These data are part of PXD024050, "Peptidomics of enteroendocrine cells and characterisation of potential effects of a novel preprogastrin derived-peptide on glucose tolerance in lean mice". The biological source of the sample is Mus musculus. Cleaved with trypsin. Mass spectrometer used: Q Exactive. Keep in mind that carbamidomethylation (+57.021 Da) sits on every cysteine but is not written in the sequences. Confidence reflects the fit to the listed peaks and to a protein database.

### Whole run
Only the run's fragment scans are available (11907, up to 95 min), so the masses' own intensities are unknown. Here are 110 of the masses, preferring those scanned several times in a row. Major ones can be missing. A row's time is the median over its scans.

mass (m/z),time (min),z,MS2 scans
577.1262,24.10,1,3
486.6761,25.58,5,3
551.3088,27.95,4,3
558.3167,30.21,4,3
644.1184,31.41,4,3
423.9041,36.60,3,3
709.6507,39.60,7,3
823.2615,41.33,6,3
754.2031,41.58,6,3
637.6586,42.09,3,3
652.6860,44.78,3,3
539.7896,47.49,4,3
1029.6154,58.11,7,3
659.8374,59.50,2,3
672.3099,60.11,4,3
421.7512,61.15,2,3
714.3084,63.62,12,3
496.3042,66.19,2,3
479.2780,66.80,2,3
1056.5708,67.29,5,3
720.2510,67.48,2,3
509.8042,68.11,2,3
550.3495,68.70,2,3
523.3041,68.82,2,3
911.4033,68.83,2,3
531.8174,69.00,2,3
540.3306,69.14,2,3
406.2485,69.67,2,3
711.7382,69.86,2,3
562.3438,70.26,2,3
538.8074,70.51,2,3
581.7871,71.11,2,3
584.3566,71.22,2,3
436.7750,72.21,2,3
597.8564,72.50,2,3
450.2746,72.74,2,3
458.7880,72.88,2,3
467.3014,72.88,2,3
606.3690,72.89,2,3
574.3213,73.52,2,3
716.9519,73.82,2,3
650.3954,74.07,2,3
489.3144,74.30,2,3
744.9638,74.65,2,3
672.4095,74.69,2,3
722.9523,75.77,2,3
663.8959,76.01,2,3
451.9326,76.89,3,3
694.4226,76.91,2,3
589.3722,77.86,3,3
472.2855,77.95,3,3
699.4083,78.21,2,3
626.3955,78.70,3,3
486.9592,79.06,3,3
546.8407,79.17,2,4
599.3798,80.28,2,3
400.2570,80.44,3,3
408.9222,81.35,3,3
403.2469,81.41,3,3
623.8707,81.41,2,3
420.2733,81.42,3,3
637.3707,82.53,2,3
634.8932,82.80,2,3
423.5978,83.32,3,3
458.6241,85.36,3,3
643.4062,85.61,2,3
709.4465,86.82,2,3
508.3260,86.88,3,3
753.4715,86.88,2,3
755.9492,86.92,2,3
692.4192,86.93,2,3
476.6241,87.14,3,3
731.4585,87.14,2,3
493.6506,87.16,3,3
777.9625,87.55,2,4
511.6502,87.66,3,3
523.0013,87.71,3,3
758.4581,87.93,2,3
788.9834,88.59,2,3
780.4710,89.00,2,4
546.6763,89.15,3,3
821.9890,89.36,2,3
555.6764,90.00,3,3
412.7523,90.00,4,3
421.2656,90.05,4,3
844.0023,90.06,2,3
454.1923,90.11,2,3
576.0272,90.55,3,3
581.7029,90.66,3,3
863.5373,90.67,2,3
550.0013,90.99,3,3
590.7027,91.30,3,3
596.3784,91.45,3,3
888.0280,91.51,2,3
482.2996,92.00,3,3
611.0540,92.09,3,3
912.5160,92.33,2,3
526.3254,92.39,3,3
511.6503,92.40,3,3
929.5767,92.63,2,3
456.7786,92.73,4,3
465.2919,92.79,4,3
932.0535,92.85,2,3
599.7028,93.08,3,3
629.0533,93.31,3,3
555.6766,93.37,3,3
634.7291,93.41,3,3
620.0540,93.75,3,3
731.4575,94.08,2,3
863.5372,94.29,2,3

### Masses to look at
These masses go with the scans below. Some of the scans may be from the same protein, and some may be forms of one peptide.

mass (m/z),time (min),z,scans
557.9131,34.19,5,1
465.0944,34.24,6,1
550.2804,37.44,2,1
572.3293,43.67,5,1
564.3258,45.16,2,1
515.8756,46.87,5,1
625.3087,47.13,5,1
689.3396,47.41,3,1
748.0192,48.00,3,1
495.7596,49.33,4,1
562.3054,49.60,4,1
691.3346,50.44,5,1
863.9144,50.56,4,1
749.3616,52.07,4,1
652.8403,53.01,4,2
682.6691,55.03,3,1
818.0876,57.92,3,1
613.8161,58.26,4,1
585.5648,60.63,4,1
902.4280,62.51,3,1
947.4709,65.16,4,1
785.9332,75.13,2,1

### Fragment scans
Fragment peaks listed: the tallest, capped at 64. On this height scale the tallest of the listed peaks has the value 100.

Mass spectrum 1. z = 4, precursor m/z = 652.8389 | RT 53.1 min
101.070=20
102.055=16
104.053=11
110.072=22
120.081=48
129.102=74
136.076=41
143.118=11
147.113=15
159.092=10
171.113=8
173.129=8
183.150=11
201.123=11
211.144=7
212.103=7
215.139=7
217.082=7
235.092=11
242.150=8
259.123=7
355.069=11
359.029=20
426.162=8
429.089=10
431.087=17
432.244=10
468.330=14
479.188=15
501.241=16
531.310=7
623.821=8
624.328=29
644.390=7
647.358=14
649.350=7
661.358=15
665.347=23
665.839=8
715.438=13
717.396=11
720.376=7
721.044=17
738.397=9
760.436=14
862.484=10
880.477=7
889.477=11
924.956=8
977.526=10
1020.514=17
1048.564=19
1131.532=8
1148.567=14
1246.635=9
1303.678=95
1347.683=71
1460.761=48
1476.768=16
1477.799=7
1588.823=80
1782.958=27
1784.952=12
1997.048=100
Proposed peptide: RTAGDHPGRAVQTLQMELQQIMK, probability 90%
Source protein: Glutamine--fructose-6-phosphate aminotransferase [isomerizing] 1 (Gfpt1, P47856)
Identified fragments: 101.070: Q immonium; 102.055: E immonium; 104.053: M immonium; 110.072: H immonium; 129.102: y(1)-H2O; 147.113: y(1); 501.241: b(5); 623.821: b(12)++; 647.358: y(5); 760.436: y(6); 889.477: y(7); 924.956: b(17)++; 1020.514: y(8); 1148.567: y(9); 1246.635: b(12); 1347.683: b(13); 1460.761: b(14); 1588.823: b(15)

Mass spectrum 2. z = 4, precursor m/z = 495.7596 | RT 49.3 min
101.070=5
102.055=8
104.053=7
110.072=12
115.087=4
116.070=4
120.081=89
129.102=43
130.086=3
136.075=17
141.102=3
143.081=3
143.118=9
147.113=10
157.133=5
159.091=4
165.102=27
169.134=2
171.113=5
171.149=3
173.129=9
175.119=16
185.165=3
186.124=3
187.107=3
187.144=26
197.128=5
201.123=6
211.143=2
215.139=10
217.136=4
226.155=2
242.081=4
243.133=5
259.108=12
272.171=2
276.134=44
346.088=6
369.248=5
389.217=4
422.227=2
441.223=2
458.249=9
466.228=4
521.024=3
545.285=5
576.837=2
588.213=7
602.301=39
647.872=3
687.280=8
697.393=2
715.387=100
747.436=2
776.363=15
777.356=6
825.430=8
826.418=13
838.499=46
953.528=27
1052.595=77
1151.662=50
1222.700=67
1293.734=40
Proposed peptide: LEDDDVAAVVDGRLSIHR, probability 99%
Source protein: Glutamine--fructose-6-phosphate aminotransferase [isomerizing] 1 (Gfpt1, P47856)
Identified fragments: 102.055: E immonium; 110.072: H immonium; 175.119: y(1); 215.139: a(2); 243.133: b(2); 346.088: int. DDD; 588.213: b(5); 687.280: b(6); 826.418: b(16)-NH3++; 838.499: y(7); 953.528: y(8); 1052.595: y(9); 1151.662: y(10); 1222.700: y(11); 1293.734: y(12)

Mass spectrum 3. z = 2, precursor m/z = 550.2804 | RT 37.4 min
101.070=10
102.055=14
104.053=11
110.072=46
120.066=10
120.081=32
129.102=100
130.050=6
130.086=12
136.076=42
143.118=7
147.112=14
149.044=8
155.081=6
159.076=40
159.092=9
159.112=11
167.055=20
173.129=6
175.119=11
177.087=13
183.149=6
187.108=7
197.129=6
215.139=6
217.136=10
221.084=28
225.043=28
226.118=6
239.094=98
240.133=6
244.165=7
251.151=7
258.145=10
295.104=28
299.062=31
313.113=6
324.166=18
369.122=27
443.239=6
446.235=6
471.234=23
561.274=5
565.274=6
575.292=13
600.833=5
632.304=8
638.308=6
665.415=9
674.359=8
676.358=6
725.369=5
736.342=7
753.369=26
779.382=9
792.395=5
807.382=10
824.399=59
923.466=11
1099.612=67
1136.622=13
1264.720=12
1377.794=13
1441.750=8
Proposed peptide: SVHFPGQAVGT, probability 99%
Source protein: Glutamine--fructose-6-phosphate aminotransferase [isomerizing] 1 (Gfpt1, P47856)
Identified fragments: 101.070: Q immonium; 102.055: y(1)-H2O; 110.072: H immonium; 120.066: y(1); 120.081: F immonium; 159.076: y(2)-H2O; 159.112: a(2); 177.087: y(2); 187.108: b(2); 258.145: y(3)-H2O; 324.166: b(3); 443.239: a(4); 471.234: b(4); 725.369: a(7); 736.342: b(7)-NH3; 753.369: b(7); 807.382: b(8)-NH3; 824.399: b(8); 923.466: b(9)

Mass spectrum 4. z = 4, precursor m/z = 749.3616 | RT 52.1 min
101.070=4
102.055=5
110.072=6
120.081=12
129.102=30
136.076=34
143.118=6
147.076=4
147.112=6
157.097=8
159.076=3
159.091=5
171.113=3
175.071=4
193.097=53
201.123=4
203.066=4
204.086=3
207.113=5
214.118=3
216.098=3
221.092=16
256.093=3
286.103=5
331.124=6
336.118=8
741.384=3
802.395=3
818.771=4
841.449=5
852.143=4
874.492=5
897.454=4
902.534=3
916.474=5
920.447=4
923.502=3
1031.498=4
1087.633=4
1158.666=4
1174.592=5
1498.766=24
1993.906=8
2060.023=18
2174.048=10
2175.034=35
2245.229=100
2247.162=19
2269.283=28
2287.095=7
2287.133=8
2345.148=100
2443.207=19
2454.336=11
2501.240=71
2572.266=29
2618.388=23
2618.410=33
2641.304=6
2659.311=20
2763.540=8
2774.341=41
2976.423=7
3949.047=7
Proposed peptide: GYDSAGVGLDGGNDKDWEANACKIQLIK, probability 90%
Source protein: Glutamine--fructose-6-phosphate aminotransferase [isomerizing] 1 (Gfpt1, P47856)
Identified fragments: 101.070: Q immonium; 102.055: E immonium; 129.102: y(1)-H2O; 136.076: Y immonium; 143.118: int. GL-CO; 147.112: y(1); 157.097: int. GV; 159.076: int. SA; 159.091: W immonium; 171.113: int. GL; 175.071: int. DS-CO; 193.097: a(2); 203.066: int. DS; 214.118: int. GVG; 216.098: int. SAG; 221.092: b(2); 331.124: int. DSAG; 336.118: b(3); 916.474: y(15)++; 1087.633: y(9); 1158.666: y(10); 2060.023: y(18); 2175.034: y(19); 2345.148: y(21); 2501.240: y(23); 2572.266: y(24); 2641.304: y(25)-H2O; 2659.311: y(25); 2774.341: y(26)

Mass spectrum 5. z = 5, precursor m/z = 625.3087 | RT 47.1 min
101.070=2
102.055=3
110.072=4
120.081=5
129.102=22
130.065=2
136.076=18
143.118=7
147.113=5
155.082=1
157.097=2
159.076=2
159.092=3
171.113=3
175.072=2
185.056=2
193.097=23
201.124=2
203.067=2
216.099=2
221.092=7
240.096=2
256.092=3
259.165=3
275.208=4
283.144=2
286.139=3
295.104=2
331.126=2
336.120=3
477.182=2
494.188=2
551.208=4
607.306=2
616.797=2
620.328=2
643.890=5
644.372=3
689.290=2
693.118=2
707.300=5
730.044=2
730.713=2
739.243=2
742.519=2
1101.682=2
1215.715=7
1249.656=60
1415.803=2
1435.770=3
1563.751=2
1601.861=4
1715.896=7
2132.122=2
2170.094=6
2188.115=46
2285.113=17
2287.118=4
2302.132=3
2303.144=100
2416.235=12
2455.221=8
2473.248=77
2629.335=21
Against scan 4, the neutral mass is about 128.09 Da heavier. Shared peaks include scan 4's b(2), b(3) and y(1). Moved by the same mass: that scan's y(9) to 1215.715 (y(10) here), y(18) to 2188.115 (y(19) here), y(19) to 2303.144 (y(20) here), y(21) to 2473.248 (y(22) here), y(23) to 2629.335 (y(24) here).
Proposed peptide: GYDSAGVGLDGGNDKDWEANACKIQLIKK, probability 99%
Source protein: Glutamine--fructose-6-phosphate aminotransferase [isomerizing] 1 (Gfpt1, P47856)
Identified fragments: 101.070: Q immonium; 102.055: E immonium; 129.102: y(1)-H2O; 136.076: Y immonium; 143.118: int. GL-CO; 147.113: y(1); 157.097: int. GV; 159.076: int. SA; 159.092: W immonium; 171.113: int. GL; 175.072: int. DS-CO; 185.056: int. DS-H2O; 193.097: a(2); 203.067: int. DS; 216.099: int. SAG; 221.092: b(2); 275.208: y(2); 286.139: int. GLD; 331.126: int. DSAG; 336.120: b(3); 494.188: b(5); 551.208: b(6); 643.890: y(11)++; 689.290: b(8)-H2O; 707.300: b(8); 730.044: y(19)+++; 742.519: y(6); 1101.682: y(9); 1215.715: y(10); 1415.803: y(12); 2170.094: y(19)-H2O; 2188.115: y(19); 2303.144: y(20); 2416.235: y(21); 2455.221: y(22)-H2O; 2473.248: y(22); 2629.335: y(24)

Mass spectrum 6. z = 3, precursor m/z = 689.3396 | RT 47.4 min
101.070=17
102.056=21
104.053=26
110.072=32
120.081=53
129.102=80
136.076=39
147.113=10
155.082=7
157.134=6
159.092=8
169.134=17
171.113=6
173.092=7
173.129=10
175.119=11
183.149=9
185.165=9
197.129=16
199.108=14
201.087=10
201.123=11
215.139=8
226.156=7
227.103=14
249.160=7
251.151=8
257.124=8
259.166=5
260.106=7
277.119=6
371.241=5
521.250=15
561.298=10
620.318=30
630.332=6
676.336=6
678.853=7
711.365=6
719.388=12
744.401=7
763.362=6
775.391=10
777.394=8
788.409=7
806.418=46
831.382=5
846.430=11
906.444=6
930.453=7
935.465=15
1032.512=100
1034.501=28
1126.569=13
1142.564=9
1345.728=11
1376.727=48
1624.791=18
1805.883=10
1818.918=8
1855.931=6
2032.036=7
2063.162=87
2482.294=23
Proposed peptide: MQKEIFEQPESVVNTMR, probability 99%
Source protein: Glutamine--fructose-6-phosphate aminotransferase [isomerizing] 1 (Gfpt1, P47856)
Identified fragments: 101.070: Q immonium; 102.056: E immonium; 104.053: M immonium; 120.081: F immonium; 175.119: y(1); 260.106: b(2); 521.250: y(4); 620.318: y(5); 630.332: b(5); 719.388: y(6); 775.391: y(13)++; 777.394: b(6); 788.409: y(7)-H2O; 806.418: y(7); 906.444: b(7); 935.465: y(8); 1032.512: y(9); 1034.501: b(8); 1142.564: y(10)-H2O

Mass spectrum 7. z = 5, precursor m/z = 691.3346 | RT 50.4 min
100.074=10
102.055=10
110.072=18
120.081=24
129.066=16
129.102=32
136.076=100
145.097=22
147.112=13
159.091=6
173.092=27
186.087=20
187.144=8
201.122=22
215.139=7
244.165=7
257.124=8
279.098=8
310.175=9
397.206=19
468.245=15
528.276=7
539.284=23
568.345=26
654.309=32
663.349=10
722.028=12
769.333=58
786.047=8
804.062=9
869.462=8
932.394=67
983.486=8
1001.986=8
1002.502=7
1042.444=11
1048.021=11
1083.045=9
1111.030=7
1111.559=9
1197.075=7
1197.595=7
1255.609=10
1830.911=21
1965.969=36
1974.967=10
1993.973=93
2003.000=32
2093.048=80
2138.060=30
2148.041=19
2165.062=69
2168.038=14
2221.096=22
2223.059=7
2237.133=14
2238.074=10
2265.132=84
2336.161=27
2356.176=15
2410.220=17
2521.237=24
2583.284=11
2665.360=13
Proposed peptide: ATPEERPKLEEFFARNSYVAGQYDDAASYK, probability 90%
Source protein: Glucose-6-phosphate 1-dehydrogenase X (G6pdx, Q00612)
Identified fragments: 102.055: E immonium; 120.081: F immonium; 129.066: int. AG; 129.102: y(1)-H2O; 136.076: Y immonium; 145.097: a(2); 147.112: y(1); 173.092: b(2); 186.087: int. GQ; 257.124: int. AGQ; 279.098: int. YD; 310.175: y(2); 397.206: y(3); 468.245: y(4); 539.284: y(5); 654.309: y(6); 769.333: y(7); 932.394: y(8); 1042.444: y(9)-H2O; 2003.000: b(17); 2148.041: b(18)-H2O; 2237.133: a(19); 2265.132: b(19); 2336.161: b(20); 2521.237: b(22)

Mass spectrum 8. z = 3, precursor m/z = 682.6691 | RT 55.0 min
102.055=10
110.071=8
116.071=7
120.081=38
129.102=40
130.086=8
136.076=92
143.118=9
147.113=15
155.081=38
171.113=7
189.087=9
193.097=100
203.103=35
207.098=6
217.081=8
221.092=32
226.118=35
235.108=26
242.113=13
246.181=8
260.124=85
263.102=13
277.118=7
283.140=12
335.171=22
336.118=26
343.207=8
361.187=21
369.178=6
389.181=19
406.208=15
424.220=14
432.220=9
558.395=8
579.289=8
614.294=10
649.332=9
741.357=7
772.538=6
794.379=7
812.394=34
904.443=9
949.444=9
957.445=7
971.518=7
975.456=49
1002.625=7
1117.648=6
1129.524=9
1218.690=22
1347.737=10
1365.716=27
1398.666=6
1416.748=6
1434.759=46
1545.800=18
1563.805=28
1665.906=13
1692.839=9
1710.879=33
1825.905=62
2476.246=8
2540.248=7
Proposed peptide: GYDFESETDTETIAKLVK, probability 99%
Source protein: Glutamine--fructose-6-phosphate aminotransferase [isomerizing] 1 (Gfpt1, P47856)
Identified fragments: 102.055: E immonium; 120.081: F immonium; 129.102: y(1)-H2O; 130.086: y(1)-NH3; 136.076: Y immonium; 147.113: y(1); 189.087: int. ES-CO; 193.097: a(2); 217.081: int. ES; 221.092: b(2); 235.108: int. DF-CO; 246.181: y(2); 263.102: int. DF; 277.118: int. FE; 336.118: b(3); 558.395: y(5); 772.538: y(7); 904.443: y(16)-H2O++; 1002.625: y(9); 1117.648: y(10); 1218.690: y(11); 1347.737: y(12); 1416.748: y(13)-H2O; 1434.759: y(13); 1545.800: y(14)-H2O; 1563.805: y(14); 1710.879: y(15); 1825.905: y(16)

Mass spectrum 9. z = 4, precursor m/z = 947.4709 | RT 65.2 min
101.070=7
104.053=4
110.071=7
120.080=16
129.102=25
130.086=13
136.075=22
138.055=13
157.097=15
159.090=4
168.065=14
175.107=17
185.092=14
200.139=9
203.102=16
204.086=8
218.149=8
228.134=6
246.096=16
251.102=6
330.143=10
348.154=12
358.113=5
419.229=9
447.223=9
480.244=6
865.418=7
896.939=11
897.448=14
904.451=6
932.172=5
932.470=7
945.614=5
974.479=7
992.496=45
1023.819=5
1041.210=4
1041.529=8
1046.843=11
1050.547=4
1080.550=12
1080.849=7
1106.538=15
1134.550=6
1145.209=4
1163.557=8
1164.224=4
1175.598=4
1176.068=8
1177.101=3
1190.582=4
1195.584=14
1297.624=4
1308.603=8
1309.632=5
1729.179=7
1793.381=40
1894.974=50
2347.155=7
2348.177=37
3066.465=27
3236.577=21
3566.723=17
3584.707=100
Proposed peptide: TTPSYVAFTDTERLIGDAAKNQVAMNPTNTVFDAK, probability 60%
Source protein: Heat shock cognate 71 kDa protein (Hspa8, P63017), if the peptide is right
Identified fragments: 101.070: Q immonium; 104.053: M immonium; 120.080: F immonium; 129.102: y(1)-H2O; 130.086: y(1)-NH3; 136.075: Y immonium; 175.107: a(2); 185.092: b(2)-H2O; 200.139: y(2)-H2O; 203.102: b(2); 218.149: y(2); 228.134: int. QV; 251.102: int. SY; 330.143: int. PSY-H2O; 348.154: int. PSY; 419.229: int. VAFT; 447.223: int. PSYV; 480.244: y(4); 896.939: y(33)++++; 932.470: b(26)+++; 974.479: y(9)-H2O; 992.496: y(9); 1046.843: y(29)+++; 1106.538: y(10); 1190.582: b(22)++; 1195.584: y(33)+++; 1308.603: y(12); 3566.723: y(33)-H2O; 3584.707: y(33)

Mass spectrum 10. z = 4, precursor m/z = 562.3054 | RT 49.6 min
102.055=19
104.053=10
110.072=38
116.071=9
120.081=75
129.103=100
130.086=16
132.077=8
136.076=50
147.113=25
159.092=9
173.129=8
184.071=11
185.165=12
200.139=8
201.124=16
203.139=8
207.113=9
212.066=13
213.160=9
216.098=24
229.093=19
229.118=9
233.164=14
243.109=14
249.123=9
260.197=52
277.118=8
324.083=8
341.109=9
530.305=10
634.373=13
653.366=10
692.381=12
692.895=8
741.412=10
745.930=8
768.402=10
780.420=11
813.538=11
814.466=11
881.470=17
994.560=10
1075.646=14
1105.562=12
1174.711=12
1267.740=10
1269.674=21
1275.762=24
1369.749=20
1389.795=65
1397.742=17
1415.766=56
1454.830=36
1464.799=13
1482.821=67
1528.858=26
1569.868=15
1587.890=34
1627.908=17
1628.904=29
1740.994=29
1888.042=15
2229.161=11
Proposed peptide: NNEFIVIHNGIITNYKDLK isolated at M+1, probability 99%
Source protein: Glutamine--fructose-6-phosphate aminotransferase [isomerizing] 1 (Gfpt1, P47856)
Identified fragments: 102.055: E immonium; 110.072: H immonium; 120.081: F immonium; 129.103: y(1)-H2O; 130.086: y(1)-NH3; 136.076: Y immonium; 147.113: y(1); 212.066: b(2)-NH3; 229.093: b(2); 260.197: y(2); 341.109: b(3)-NH3; 780.420: y(6); 814.466: y(14)++; 881.470: y(7); 994.560: y(8); 1397.742: y(12)-H2O; 1415.766: y(12); 1528.858: y(13); 1627.908: y(14); 1628.904: y(14) M+1; 1740.994: y(15); 1888.042: y(16)

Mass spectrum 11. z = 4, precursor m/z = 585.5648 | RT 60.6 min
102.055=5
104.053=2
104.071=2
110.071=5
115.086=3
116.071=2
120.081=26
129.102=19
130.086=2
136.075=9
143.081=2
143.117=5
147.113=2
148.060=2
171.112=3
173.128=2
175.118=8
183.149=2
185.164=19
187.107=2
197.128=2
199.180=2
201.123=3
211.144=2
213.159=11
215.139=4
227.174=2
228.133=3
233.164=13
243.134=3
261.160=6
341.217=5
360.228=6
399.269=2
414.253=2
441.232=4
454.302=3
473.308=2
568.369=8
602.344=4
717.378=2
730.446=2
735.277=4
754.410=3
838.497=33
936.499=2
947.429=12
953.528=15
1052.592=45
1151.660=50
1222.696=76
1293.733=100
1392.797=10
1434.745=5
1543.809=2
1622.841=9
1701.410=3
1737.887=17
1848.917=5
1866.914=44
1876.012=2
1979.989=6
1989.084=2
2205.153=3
Against scan 2, the neutral mass is about 359.22 Da heavier. Shared peaks include that scan's y(1), y(7), y(8), y(9), y(10), y(11) and y(12). Moved by the same mass: scan 2's b(2) to 602.344 (b(5) here), b(5) to 947.429 (b(8) here).
Proposed peptide: VIFLEDDDVAAVVDGRLSIHR, probability 99%
Source protein: Glutamine--fructose-6-phosphate aminotransferase [isomerizing] 1 (Gfpt1, P47856)
Identified fragments: 102.055: E immonium; 110.071: H immonium; 115.086: int. AA-CO; 120.081: F immonium; 143.081: int. AA; 143.117: int. VA-CO; 171.112: int. VA; 173.128: int. LS-CO; 175.118: y(1); 185.164: a(2); 201.123: int. LS; 213.159: b(2); 215.139: int. LE-CO; 243.134: int. LE; 261.160: y(6)+++; 341.217: int. VAAV; 360.228: b(3); 473.308: b(4); 602.344: b(5); 717.378: b(6); 754.410: y(14)++; 838.497: y(7); 936.499: y(8)-NH3; 947.429: b(8); 953.528: y(8); 1052.592: y(9); 1151.660: y(10); 1222.696: y(11); 1293.733: y(12); 1392.797: y(13); 1622.841: y(15); 1737.887: y(16); 1848.917: y(17)-H2O; 1866.914: y(17); 1979.989: y(18)

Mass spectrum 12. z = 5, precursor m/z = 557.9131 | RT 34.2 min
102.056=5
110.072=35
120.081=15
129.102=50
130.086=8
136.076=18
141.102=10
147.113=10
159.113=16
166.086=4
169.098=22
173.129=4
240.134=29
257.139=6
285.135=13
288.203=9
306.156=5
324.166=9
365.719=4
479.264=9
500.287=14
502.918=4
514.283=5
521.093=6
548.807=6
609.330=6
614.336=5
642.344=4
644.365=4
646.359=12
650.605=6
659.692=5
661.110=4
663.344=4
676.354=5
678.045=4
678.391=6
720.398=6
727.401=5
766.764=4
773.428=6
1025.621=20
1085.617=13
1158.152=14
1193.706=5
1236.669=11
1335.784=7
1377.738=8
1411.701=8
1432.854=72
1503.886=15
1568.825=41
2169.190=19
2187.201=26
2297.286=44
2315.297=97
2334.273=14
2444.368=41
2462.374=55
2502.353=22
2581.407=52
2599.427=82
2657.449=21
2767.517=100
Proposed peptide: SVHFPGQAVGTRRGSPLLIGVRSEHK, probability 90%
Source protein: Glutamine--fructose-6-phosphate aminotransferase [isomerizing] 1 (Gfpt1, P47856)
Identified fragments: 102.056: E immonium; 110.072: H immonium; 120.081: F immonium; 129.102: y(1)-H2O; 130.086: y(1)-NH3; 147.113: y(1); 159.113: a(2); 169.098: b(2)-H2O; 257.139: int. HF-CO; 285.135: int. HF; 306.156: b(3)-H2O; 324.166: b(3); 678.391: y(19)+++; 1158.152: y(22)++; 1335.784: y(12); 2297.286: y(22)-H2O; 2315.297: y(22); 2444.368: y(23)-H2O; 2462.374: y(23); 2502.353: b(24); 2581.407: y(24)-H2O; 2599.427: y(24)

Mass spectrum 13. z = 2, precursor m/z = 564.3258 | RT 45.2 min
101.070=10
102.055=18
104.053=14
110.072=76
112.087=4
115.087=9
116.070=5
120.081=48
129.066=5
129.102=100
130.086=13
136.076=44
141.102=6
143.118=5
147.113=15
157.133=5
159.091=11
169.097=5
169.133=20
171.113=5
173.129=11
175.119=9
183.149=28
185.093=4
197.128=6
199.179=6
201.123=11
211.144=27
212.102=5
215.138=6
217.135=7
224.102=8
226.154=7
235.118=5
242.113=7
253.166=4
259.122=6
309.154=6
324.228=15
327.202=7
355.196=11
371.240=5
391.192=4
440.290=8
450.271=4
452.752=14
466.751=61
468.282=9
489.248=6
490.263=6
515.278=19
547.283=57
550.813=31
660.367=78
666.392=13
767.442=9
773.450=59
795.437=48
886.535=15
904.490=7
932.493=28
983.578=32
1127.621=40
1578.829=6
Proposed peptide: GSPLLIGVRSE, probability 99%
Source protein: Glutamine--fructose-6-phosphate aminotransferase [isomerizing] 1 (Gfpt1, P47856)
Identified fragments: 102.055: E immonium; 112.087: R-NH3 immonium; 224.102: b(3)-H2O; 242.113: b(3); 324.228: int. PLL; 327.202: a(4); 355.196: b(4); 391.192: y(3); 450.271: b(5)-H2O; 468.282: b(5); 490.263: y(4); 547.283: y(5); 660.367: y(6); 773.450: y(7); 886.535: y(8)

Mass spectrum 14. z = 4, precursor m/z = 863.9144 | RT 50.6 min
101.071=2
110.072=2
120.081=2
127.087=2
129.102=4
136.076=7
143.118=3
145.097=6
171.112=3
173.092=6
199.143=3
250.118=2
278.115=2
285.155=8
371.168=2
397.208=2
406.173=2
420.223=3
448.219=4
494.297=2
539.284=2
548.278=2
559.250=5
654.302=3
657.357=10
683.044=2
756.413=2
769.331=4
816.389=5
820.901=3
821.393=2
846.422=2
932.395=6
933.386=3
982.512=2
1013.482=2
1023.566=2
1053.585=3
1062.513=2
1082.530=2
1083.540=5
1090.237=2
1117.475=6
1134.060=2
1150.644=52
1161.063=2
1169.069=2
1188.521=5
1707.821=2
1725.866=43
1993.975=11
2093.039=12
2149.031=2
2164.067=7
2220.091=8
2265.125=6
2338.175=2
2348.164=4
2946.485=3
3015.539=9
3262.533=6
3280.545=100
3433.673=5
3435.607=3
The same neutral mass as scan 7, in a different charge state and at about the same time. Recurring here: that scan's b(2), b(19), y(3), y(5), y(6), y(7) and y(8).
Proposed peptide: ATPEERPKLEEFFARNSYVAGQYDDAASYK, probability 90%
Source protein: Glucose-6-phosphate 1-dehydrogenase X (G6pdx, Q00612)
Identified fragments: 101.071: Q immonium; 120.081: F immonium; 129.102: y(1)-H2O; 136.076: Y immonium; 143.118: int. VA-CO; 145.097: a(2); 171.112: int. VA; 173.092: b(2); 397.208: y(3); 539.284: y(5); 559.250: y(10)++; 654.302: y(6); 769.331: y(7); 932.395: y(8); 1013.482: y(18)++; 1083.540: b(18)++; 1117.475: y(10); 1188.521: y(11); 2149.031: b(18)-NH3; 2265.125: b(19); 3262.533: y(28)-H2O; 3280.545: y(28)

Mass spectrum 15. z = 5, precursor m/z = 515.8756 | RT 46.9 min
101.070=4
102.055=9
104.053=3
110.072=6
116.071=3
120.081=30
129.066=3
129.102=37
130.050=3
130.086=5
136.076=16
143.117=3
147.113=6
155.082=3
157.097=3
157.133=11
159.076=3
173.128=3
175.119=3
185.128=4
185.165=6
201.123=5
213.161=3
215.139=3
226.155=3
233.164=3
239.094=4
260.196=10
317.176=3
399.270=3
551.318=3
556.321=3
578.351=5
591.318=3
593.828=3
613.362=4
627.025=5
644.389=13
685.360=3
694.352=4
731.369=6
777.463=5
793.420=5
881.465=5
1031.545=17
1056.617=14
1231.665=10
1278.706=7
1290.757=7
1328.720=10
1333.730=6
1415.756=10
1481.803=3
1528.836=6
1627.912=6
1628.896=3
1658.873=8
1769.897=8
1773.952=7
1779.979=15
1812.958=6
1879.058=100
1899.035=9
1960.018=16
Proposed peptide: SDKNNEFIVIHNGIITNYKDLK, probability 90%
Source protein: Glutamine--fructose-6-phosphate aminotransferase [isomerizing] 1 (Gfpt1, P47856)
Identified fragments: 102.055: E immonium; 110.072: H immonium; 120.081: F immonium; 129.102: y(1)-H2O; 130.086: y(1)-NH3; 136.076: Y immonium; 147.113: y(1); 260.196: y(2); 881.465: y(7); 1278.706: y(11); 1415.756: y(12); 1528.836: y(13); 1627.912: y(14)

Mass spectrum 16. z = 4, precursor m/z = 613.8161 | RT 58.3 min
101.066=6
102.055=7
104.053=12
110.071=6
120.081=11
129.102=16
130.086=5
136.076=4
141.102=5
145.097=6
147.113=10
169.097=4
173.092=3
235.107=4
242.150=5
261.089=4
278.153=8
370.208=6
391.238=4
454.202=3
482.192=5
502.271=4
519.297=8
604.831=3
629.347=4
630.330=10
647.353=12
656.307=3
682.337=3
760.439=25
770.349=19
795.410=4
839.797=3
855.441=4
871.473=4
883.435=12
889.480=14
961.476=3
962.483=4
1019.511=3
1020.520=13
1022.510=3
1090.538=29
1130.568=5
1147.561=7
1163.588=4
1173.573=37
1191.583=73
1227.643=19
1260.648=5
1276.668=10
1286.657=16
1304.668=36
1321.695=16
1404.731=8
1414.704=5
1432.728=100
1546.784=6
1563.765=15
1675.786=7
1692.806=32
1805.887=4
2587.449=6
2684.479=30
Against scan 1, this peptide measures about 156.09 Da lighter. The peaks in common include scan 1's y(1), y(5), y(6), y(7) and y(8). Shifted by that mass: that scan's b(12) to 1090.538 (b(11) here), b(13) to 1191.583 (b(12) here), b(14) to 1304.668 (b(13) here), b(15) to 1432.728 (b(14) here).
Proposed peptide: TAGDHPGRAVQTLQMELQQIMK, probability 99%
Source protein: Glutamine--fructose-6-phosphate aminotransferase [isomerizing] 1 (Gfpt1, P47856)
Identified fragments: 102.055: E immonium; 104.053: M immonium; 110.071: H immonium; 129.102: y(1)-H2O; 130.086: y(1)-NH3; 145.097: a(2); 147.113: y(1); 173.092: b(2); 242.150: int. LQ; 261.089: int. ME; 278.153: y(2); 370.208: int. LQQ; 391.238: y(3); 502.271: y(4)-NH3; 519.297: y(4); 630.330: y(5)-NH3; 647.353: y(5); 760.439: y(6); 871.473: y(7)-H2O; 889.480: y(7); 962.483: b(10); 1020.520: y(8); 1022.510: b(19)-H2O++; 1090.538: b(11); 1130.568: y(9)-H2O; 1163.588: a(12); 1173.573: b(12)-H2O; 1191.583: b(12); 1276.668: a(13); 1286.657: b(13)-H2O; 1304.668: b(13); 1404.731: a(14); 1414.704: b(14)-H2O; 1432.728: b(14); 1563.765: b(15); 1675.786: b(16)-NH3; 1692.806: b(16); 1805.887: b(17)

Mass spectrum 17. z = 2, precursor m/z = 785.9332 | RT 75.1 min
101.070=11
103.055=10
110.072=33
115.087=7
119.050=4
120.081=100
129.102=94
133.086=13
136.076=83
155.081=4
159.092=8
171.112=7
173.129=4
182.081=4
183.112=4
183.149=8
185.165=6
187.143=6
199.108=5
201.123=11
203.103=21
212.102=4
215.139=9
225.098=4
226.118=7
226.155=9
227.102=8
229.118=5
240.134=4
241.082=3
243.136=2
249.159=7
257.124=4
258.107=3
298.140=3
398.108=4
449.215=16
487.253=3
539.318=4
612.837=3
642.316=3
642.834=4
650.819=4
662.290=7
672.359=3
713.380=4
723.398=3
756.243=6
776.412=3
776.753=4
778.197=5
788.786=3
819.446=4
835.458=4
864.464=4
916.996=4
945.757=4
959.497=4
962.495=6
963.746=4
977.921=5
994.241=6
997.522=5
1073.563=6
Proposed peptide: not identified

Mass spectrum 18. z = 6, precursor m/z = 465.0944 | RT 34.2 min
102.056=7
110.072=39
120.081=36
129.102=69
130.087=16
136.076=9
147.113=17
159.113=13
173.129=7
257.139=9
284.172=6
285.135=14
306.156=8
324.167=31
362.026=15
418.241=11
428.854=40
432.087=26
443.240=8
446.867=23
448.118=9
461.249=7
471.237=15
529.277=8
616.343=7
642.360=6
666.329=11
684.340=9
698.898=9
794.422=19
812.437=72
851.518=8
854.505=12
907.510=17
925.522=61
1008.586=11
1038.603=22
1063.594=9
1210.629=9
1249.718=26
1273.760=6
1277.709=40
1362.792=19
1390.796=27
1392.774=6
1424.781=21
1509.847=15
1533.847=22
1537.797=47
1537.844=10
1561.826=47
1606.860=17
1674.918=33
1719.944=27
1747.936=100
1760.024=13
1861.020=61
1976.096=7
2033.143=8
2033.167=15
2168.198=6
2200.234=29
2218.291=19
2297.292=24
Proposed peptide: SVHFPGQAVGTRRGSPLLIGVRSEHK, probability 90%
Source protein: Glutamine--fructose-6-phosphate aminotransferase [isomerizing] 1 (Gfpt1, P47856)
Identified fragments: 102.056: E immonium; 110.072: H immonium; 120.081: F immonium; 129.102: y(1)-H2O; 130.087: y(1)-NH3; 147.113: y(1); 159.113: a(2); 257.139: int. HF-CO; 284.172: y(2); 285.135: int. HF; 306.156: b(3)-H2O; 324.167: b(3); 443.240: a(4); 471.237: b(4); 794.422: y(7)-H2O; 812.437: y(7); 907.510: y(8)-H2O; 925.522: y(8); 1008.586: y(19)-NH3++; 1038.603: y(9); 1537.797: b(15); 1719.944: a(17); 1747.936: b(17); 1861.020: b(18); 2033.167: y(19); 2200.234: y(21)-H2O; 2297.292: y(22)-H2O

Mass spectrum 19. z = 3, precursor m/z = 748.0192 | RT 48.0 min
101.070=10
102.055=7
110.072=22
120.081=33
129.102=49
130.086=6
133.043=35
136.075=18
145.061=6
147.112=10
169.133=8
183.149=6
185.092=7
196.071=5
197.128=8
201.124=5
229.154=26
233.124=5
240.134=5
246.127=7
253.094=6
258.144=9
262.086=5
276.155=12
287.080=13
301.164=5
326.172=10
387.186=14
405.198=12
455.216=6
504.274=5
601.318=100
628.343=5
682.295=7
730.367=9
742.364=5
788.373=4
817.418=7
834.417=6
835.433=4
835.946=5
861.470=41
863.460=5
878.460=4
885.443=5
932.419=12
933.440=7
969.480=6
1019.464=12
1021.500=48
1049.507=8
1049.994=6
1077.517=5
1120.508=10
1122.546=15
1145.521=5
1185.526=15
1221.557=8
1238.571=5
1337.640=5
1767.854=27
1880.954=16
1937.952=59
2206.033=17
Proposed peptide: GSCGLSRVDSTTCLFPVEEK, probability 99%
Source protein: Glutamine--fructose-6-phosphate aminotransferase [isomerizing] 1 (Gfpt1, P47856)
Identified fragments: 102.055: E immonium; 120.081: F immonium; 129.102: y(1)-H2O; 130.086: y(1)-NH3; 133.043: C(cam) immonium; 145.061: b(2); 147.112: y(1); 169.133: int. PV-CO; 197.128: int. PV; 201.124: int. LS; 258.144: y(2)-H2O; 262.086: int. TC; 276.155: y(2); 287.080: b(3)-H2O; 301.164: y(5)++; 326.172: int. PVE; 387.186: y(3)-H2O; 405.198: y(3); 455.216: int. PVEE; 504.274: y(4); 601.318: y(5); 682.295: b(13)-H2O++; 730.367: y(6)-H2O; 861.470: y(7); 932.419: b(9); 969.480: y(17)++; 1019.464: b(10); 1021.500: y(8); 1049.507: y(18)++; 1120.508: b(11); 1122.546: y(9); 1221.557: b(12); 1767.854: y(15); 1880.954: y(16); 1937.952: y(17)

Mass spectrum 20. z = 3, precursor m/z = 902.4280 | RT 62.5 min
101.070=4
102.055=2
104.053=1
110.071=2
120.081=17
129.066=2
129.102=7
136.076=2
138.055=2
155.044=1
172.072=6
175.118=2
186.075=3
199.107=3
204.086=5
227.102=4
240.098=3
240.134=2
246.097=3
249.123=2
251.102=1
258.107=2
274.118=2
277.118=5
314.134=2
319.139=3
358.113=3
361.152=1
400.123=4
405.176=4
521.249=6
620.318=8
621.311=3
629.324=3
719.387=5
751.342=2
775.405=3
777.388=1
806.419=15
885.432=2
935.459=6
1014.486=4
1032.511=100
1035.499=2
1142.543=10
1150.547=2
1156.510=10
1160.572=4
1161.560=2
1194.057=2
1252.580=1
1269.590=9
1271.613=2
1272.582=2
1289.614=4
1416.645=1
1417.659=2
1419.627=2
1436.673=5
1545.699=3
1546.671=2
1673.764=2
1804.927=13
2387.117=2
Relative to scan 6, this peptide measures about 639.27 Da heavier. Recurring here: scan 6's y(1), y(4), y(5), y(6), y(7), y(8) and y(9). Moved by the same mass: that scan's b(5) to 1269.590 (b(11) here), b(6) to 1416.645 (b(12) here), b(7) to 1545.699 (b(13) here), b(8) to 1673.764 (b(14) here).
Proposed peptide: GNFSSFMQKEIFEQPESVVNTMR, probability 99%
Source protein: Glutamine--fructose-6-phosphate aminotransferase [isomerizing] 1 (Gfpt1, P47856)
Identified fragments: 101.070: Q immonium; 102.055: E immonium; 104.053: M immonium; 120.081: F immonium; 155.044: b(2)-NH3; 172.072: b(2); 175.118: y(1); 199.107: int. PE-CO; 227.102: int. PE; 240.098: int. EQ-H2O; 249.123: int. FE-CO; 258.107: int. EQ; 277.118: int. FE; 314.134: int. PES; 319.139: b(3); 405.176: int. FEQ; 521.249: y(4); 620.318: y(5); 719.387: y(6); 806.419: y(7); 935.459: y(8); 1032.511: y(9); 1142.543: y(10)-H2O; 1150.547: y(19)++; 1156.510: b(10); 1160.572: y(10); 1194.057: y(20)++; 1252.580: b(11)-NH3; 1269.590: b(11); 1271.613: y(11)-H2O; 1272.582: y(11)-NH3; 1289.614: y(11); 1416.645: b(12); 1417.659: b(12) M+1; 1436.673: y(12); 1545.699: b(13); 1673.764: b(14); 2387.117: y(20)

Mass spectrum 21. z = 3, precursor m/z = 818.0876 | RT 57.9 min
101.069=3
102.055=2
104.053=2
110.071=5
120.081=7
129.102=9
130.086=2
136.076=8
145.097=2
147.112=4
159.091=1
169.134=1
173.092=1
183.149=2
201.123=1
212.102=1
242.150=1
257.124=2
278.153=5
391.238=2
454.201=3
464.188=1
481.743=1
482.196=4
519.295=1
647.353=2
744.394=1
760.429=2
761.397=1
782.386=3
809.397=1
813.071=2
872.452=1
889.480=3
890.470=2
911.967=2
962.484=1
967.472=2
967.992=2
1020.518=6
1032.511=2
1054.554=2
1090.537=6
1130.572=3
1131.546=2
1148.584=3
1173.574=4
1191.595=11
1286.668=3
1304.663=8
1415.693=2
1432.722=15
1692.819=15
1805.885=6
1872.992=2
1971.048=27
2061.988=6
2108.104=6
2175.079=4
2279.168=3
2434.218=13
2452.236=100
The same neutral mass as scan 16, in a different charge state and at about the same time. The peaks in common include scan 16's y(1), y(2), y(3), y(4), y(5), y(6), y(7) and y(8).
Proposed peptide: TAGDHPGRAVQTLQMELQQIMK, probability 99%
Source protein: Glutamine--fructose-6-phosphate aminotransferase [isomerizing] 1 (Gfpt1, P47856)
Identified fragments: 101.069: Q immonium; 102.055: E immonium; 104.053: M immonium; 110.071: H immonium; 129.102: y(1)-H2O; 130.086: y(1)-NH3; 145.097: a(2); 147.112: y(1); 173.092: b(2); 212.102: b(3)-H2O; 242.150: int. LQ; 257.124: int. QQ; 278.153: y(2); 391.238: y(3); 454.201: a(5); 464.188: b(5)-H2O; 481.743: b(10)++; 482.196: b(5); 519.295: y(4); 647.353: y(5); 760.429: y(6); 782.386: b(15)++; 872.452: y(7)-NH3; 889.480: y(7); 962.484: b(10); 967.472: b(18)++; 1020.518: y(8); 1054.554: y(18)++; 1090.537: b(11); 1130.572: y(9)-H2O; 1131.546: y(9)-NH3; 1148.584: y(9); 1173.574: b(12)-H2O; 1191.595: b(12); 1286.668: b(13)-H2O; 1304.663: b(13); 1415.693: b(14)-NH3; 1432.722: b(14); 1692.819: b(16); 1805.885: b(17); 1971.048: y(17); 2061.988: b(19); 2108.104: y(18); 2175.079: b(20); 2452.236: p

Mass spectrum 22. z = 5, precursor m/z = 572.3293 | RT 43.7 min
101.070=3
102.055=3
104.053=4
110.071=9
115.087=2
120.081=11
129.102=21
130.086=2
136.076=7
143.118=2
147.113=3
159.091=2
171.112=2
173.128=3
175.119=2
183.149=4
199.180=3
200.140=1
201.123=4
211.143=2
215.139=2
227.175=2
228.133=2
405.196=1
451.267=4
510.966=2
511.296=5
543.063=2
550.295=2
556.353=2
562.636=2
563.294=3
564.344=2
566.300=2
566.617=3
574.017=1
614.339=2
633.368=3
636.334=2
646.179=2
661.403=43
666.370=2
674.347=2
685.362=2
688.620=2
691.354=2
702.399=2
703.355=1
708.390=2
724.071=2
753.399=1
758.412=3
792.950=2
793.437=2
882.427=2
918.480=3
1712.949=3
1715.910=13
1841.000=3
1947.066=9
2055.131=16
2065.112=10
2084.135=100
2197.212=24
Proposed peptide: RGSPLLIGVRSEHKLSTDHIPILYR, probability 90%
Source protein: Glutamine--fructose-6-phosphate aminotransferase [isomerizing] 1 (Gfpt1, P47856)
Identified fragments: 102.055: E immonium; 110.071: H immonium; 136.076: Y immonium; 143.118: int. IG-CO; 171.112: int. IG; 173.128: int. LS-CO; 175.119: y(1); 183.149: int. PL-CO; 199.180: int. LL-CO; 201.123: int. LS; 211.143: int. PL; 227.175: int. LL; 451.267: y(3); 510.966: b(14)+++; 511.296: b(5); 564.344: y(4); 633.368: b(12)++; 661.403: y(5); 1947.066: b(18); 2084.135: b(19); 2197.212: b(20)

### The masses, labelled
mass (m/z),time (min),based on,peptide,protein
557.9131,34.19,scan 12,SVHFPGQAVGTRRGSPLLIGVRSEHK,Gfpt1
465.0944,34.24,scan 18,SVHFPGQAVGTRRGSPLLIGVRSEHK,Gfpt1
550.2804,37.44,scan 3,SVHFPGQAVGT,Gfpt1
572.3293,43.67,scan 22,RGSPLLIGVRSEHKLSTDHIPILYR,Gfpt1
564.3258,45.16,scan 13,GSPLLIGVRSE,Gfpt1
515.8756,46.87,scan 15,SDKNNEFIVIHNGIITNYKDLK,Gfpt1
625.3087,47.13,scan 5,GYDSAGVGLDGGNDKDWEANACKIQLIKK,Gfpt1
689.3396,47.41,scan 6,MQKEIFEQPESVVNTMR,Gfpt1
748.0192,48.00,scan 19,GSCGLSRVDSTTCLFPVEEK,Gfpt1
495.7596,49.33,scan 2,LEDDDVAAVVDGRLSIHR,Gfpt1
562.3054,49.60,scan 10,NNEFIVIHNGIITNYKDLK isolated at M+1,Gfpt1
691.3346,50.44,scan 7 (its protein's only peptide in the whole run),ATPEERPKLEEFFARNSYVAGQYDDAASYK,G6pdx (rests on one peptide)
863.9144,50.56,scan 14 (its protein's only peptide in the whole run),ATPEERPKLEEFFARNSYVAGQYDDAASYK,G6pdx (rests on one peptide)
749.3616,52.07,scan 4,GYDSAGVGLDGGNDKDWEANACKIQLIK,Gfpt1
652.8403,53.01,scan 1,RTAGDHPGRAVQTLQMELQQIMK,Gfpt1
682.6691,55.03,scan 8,GYDFESETDTETIAKLVK,Gfpt1
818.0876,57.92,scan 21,TAGDHPGRAVQTLQMELQQIMK,Gfpt1
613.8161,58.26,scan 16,TAGDHPGRAVQTLQMELQQIMK,Gfpt1
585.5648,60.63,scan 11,VIFLEDDDVAAVVDGRLSIHR,Gfpt1
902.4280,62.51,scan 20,GNFSSFMQKEIFEQPESVVNTMR,Gfpt1
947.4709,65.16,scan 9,TTPSYVAFTDTERLIGDAAKNQVAMNPTNTVFDAK (uncertain),"Hspa8, if the peptide is right"
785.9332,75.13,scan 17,not assigned,-

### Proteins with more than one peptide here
- Scans 1, 2, 3, 4, 5, 6, 8, 10, 11, 12, 13, 15, 16, 18, 19, 20, 21 and 22: 16 peptides of Glutamine--fructose-6-phosphate aminotransferase [isomerizing] 1 (Gfpt1, P47856). These scans cover residues 34-62, 112-133, 140-157, 191-227, 250-269, 289-309 and 312-357 of its 697 residues.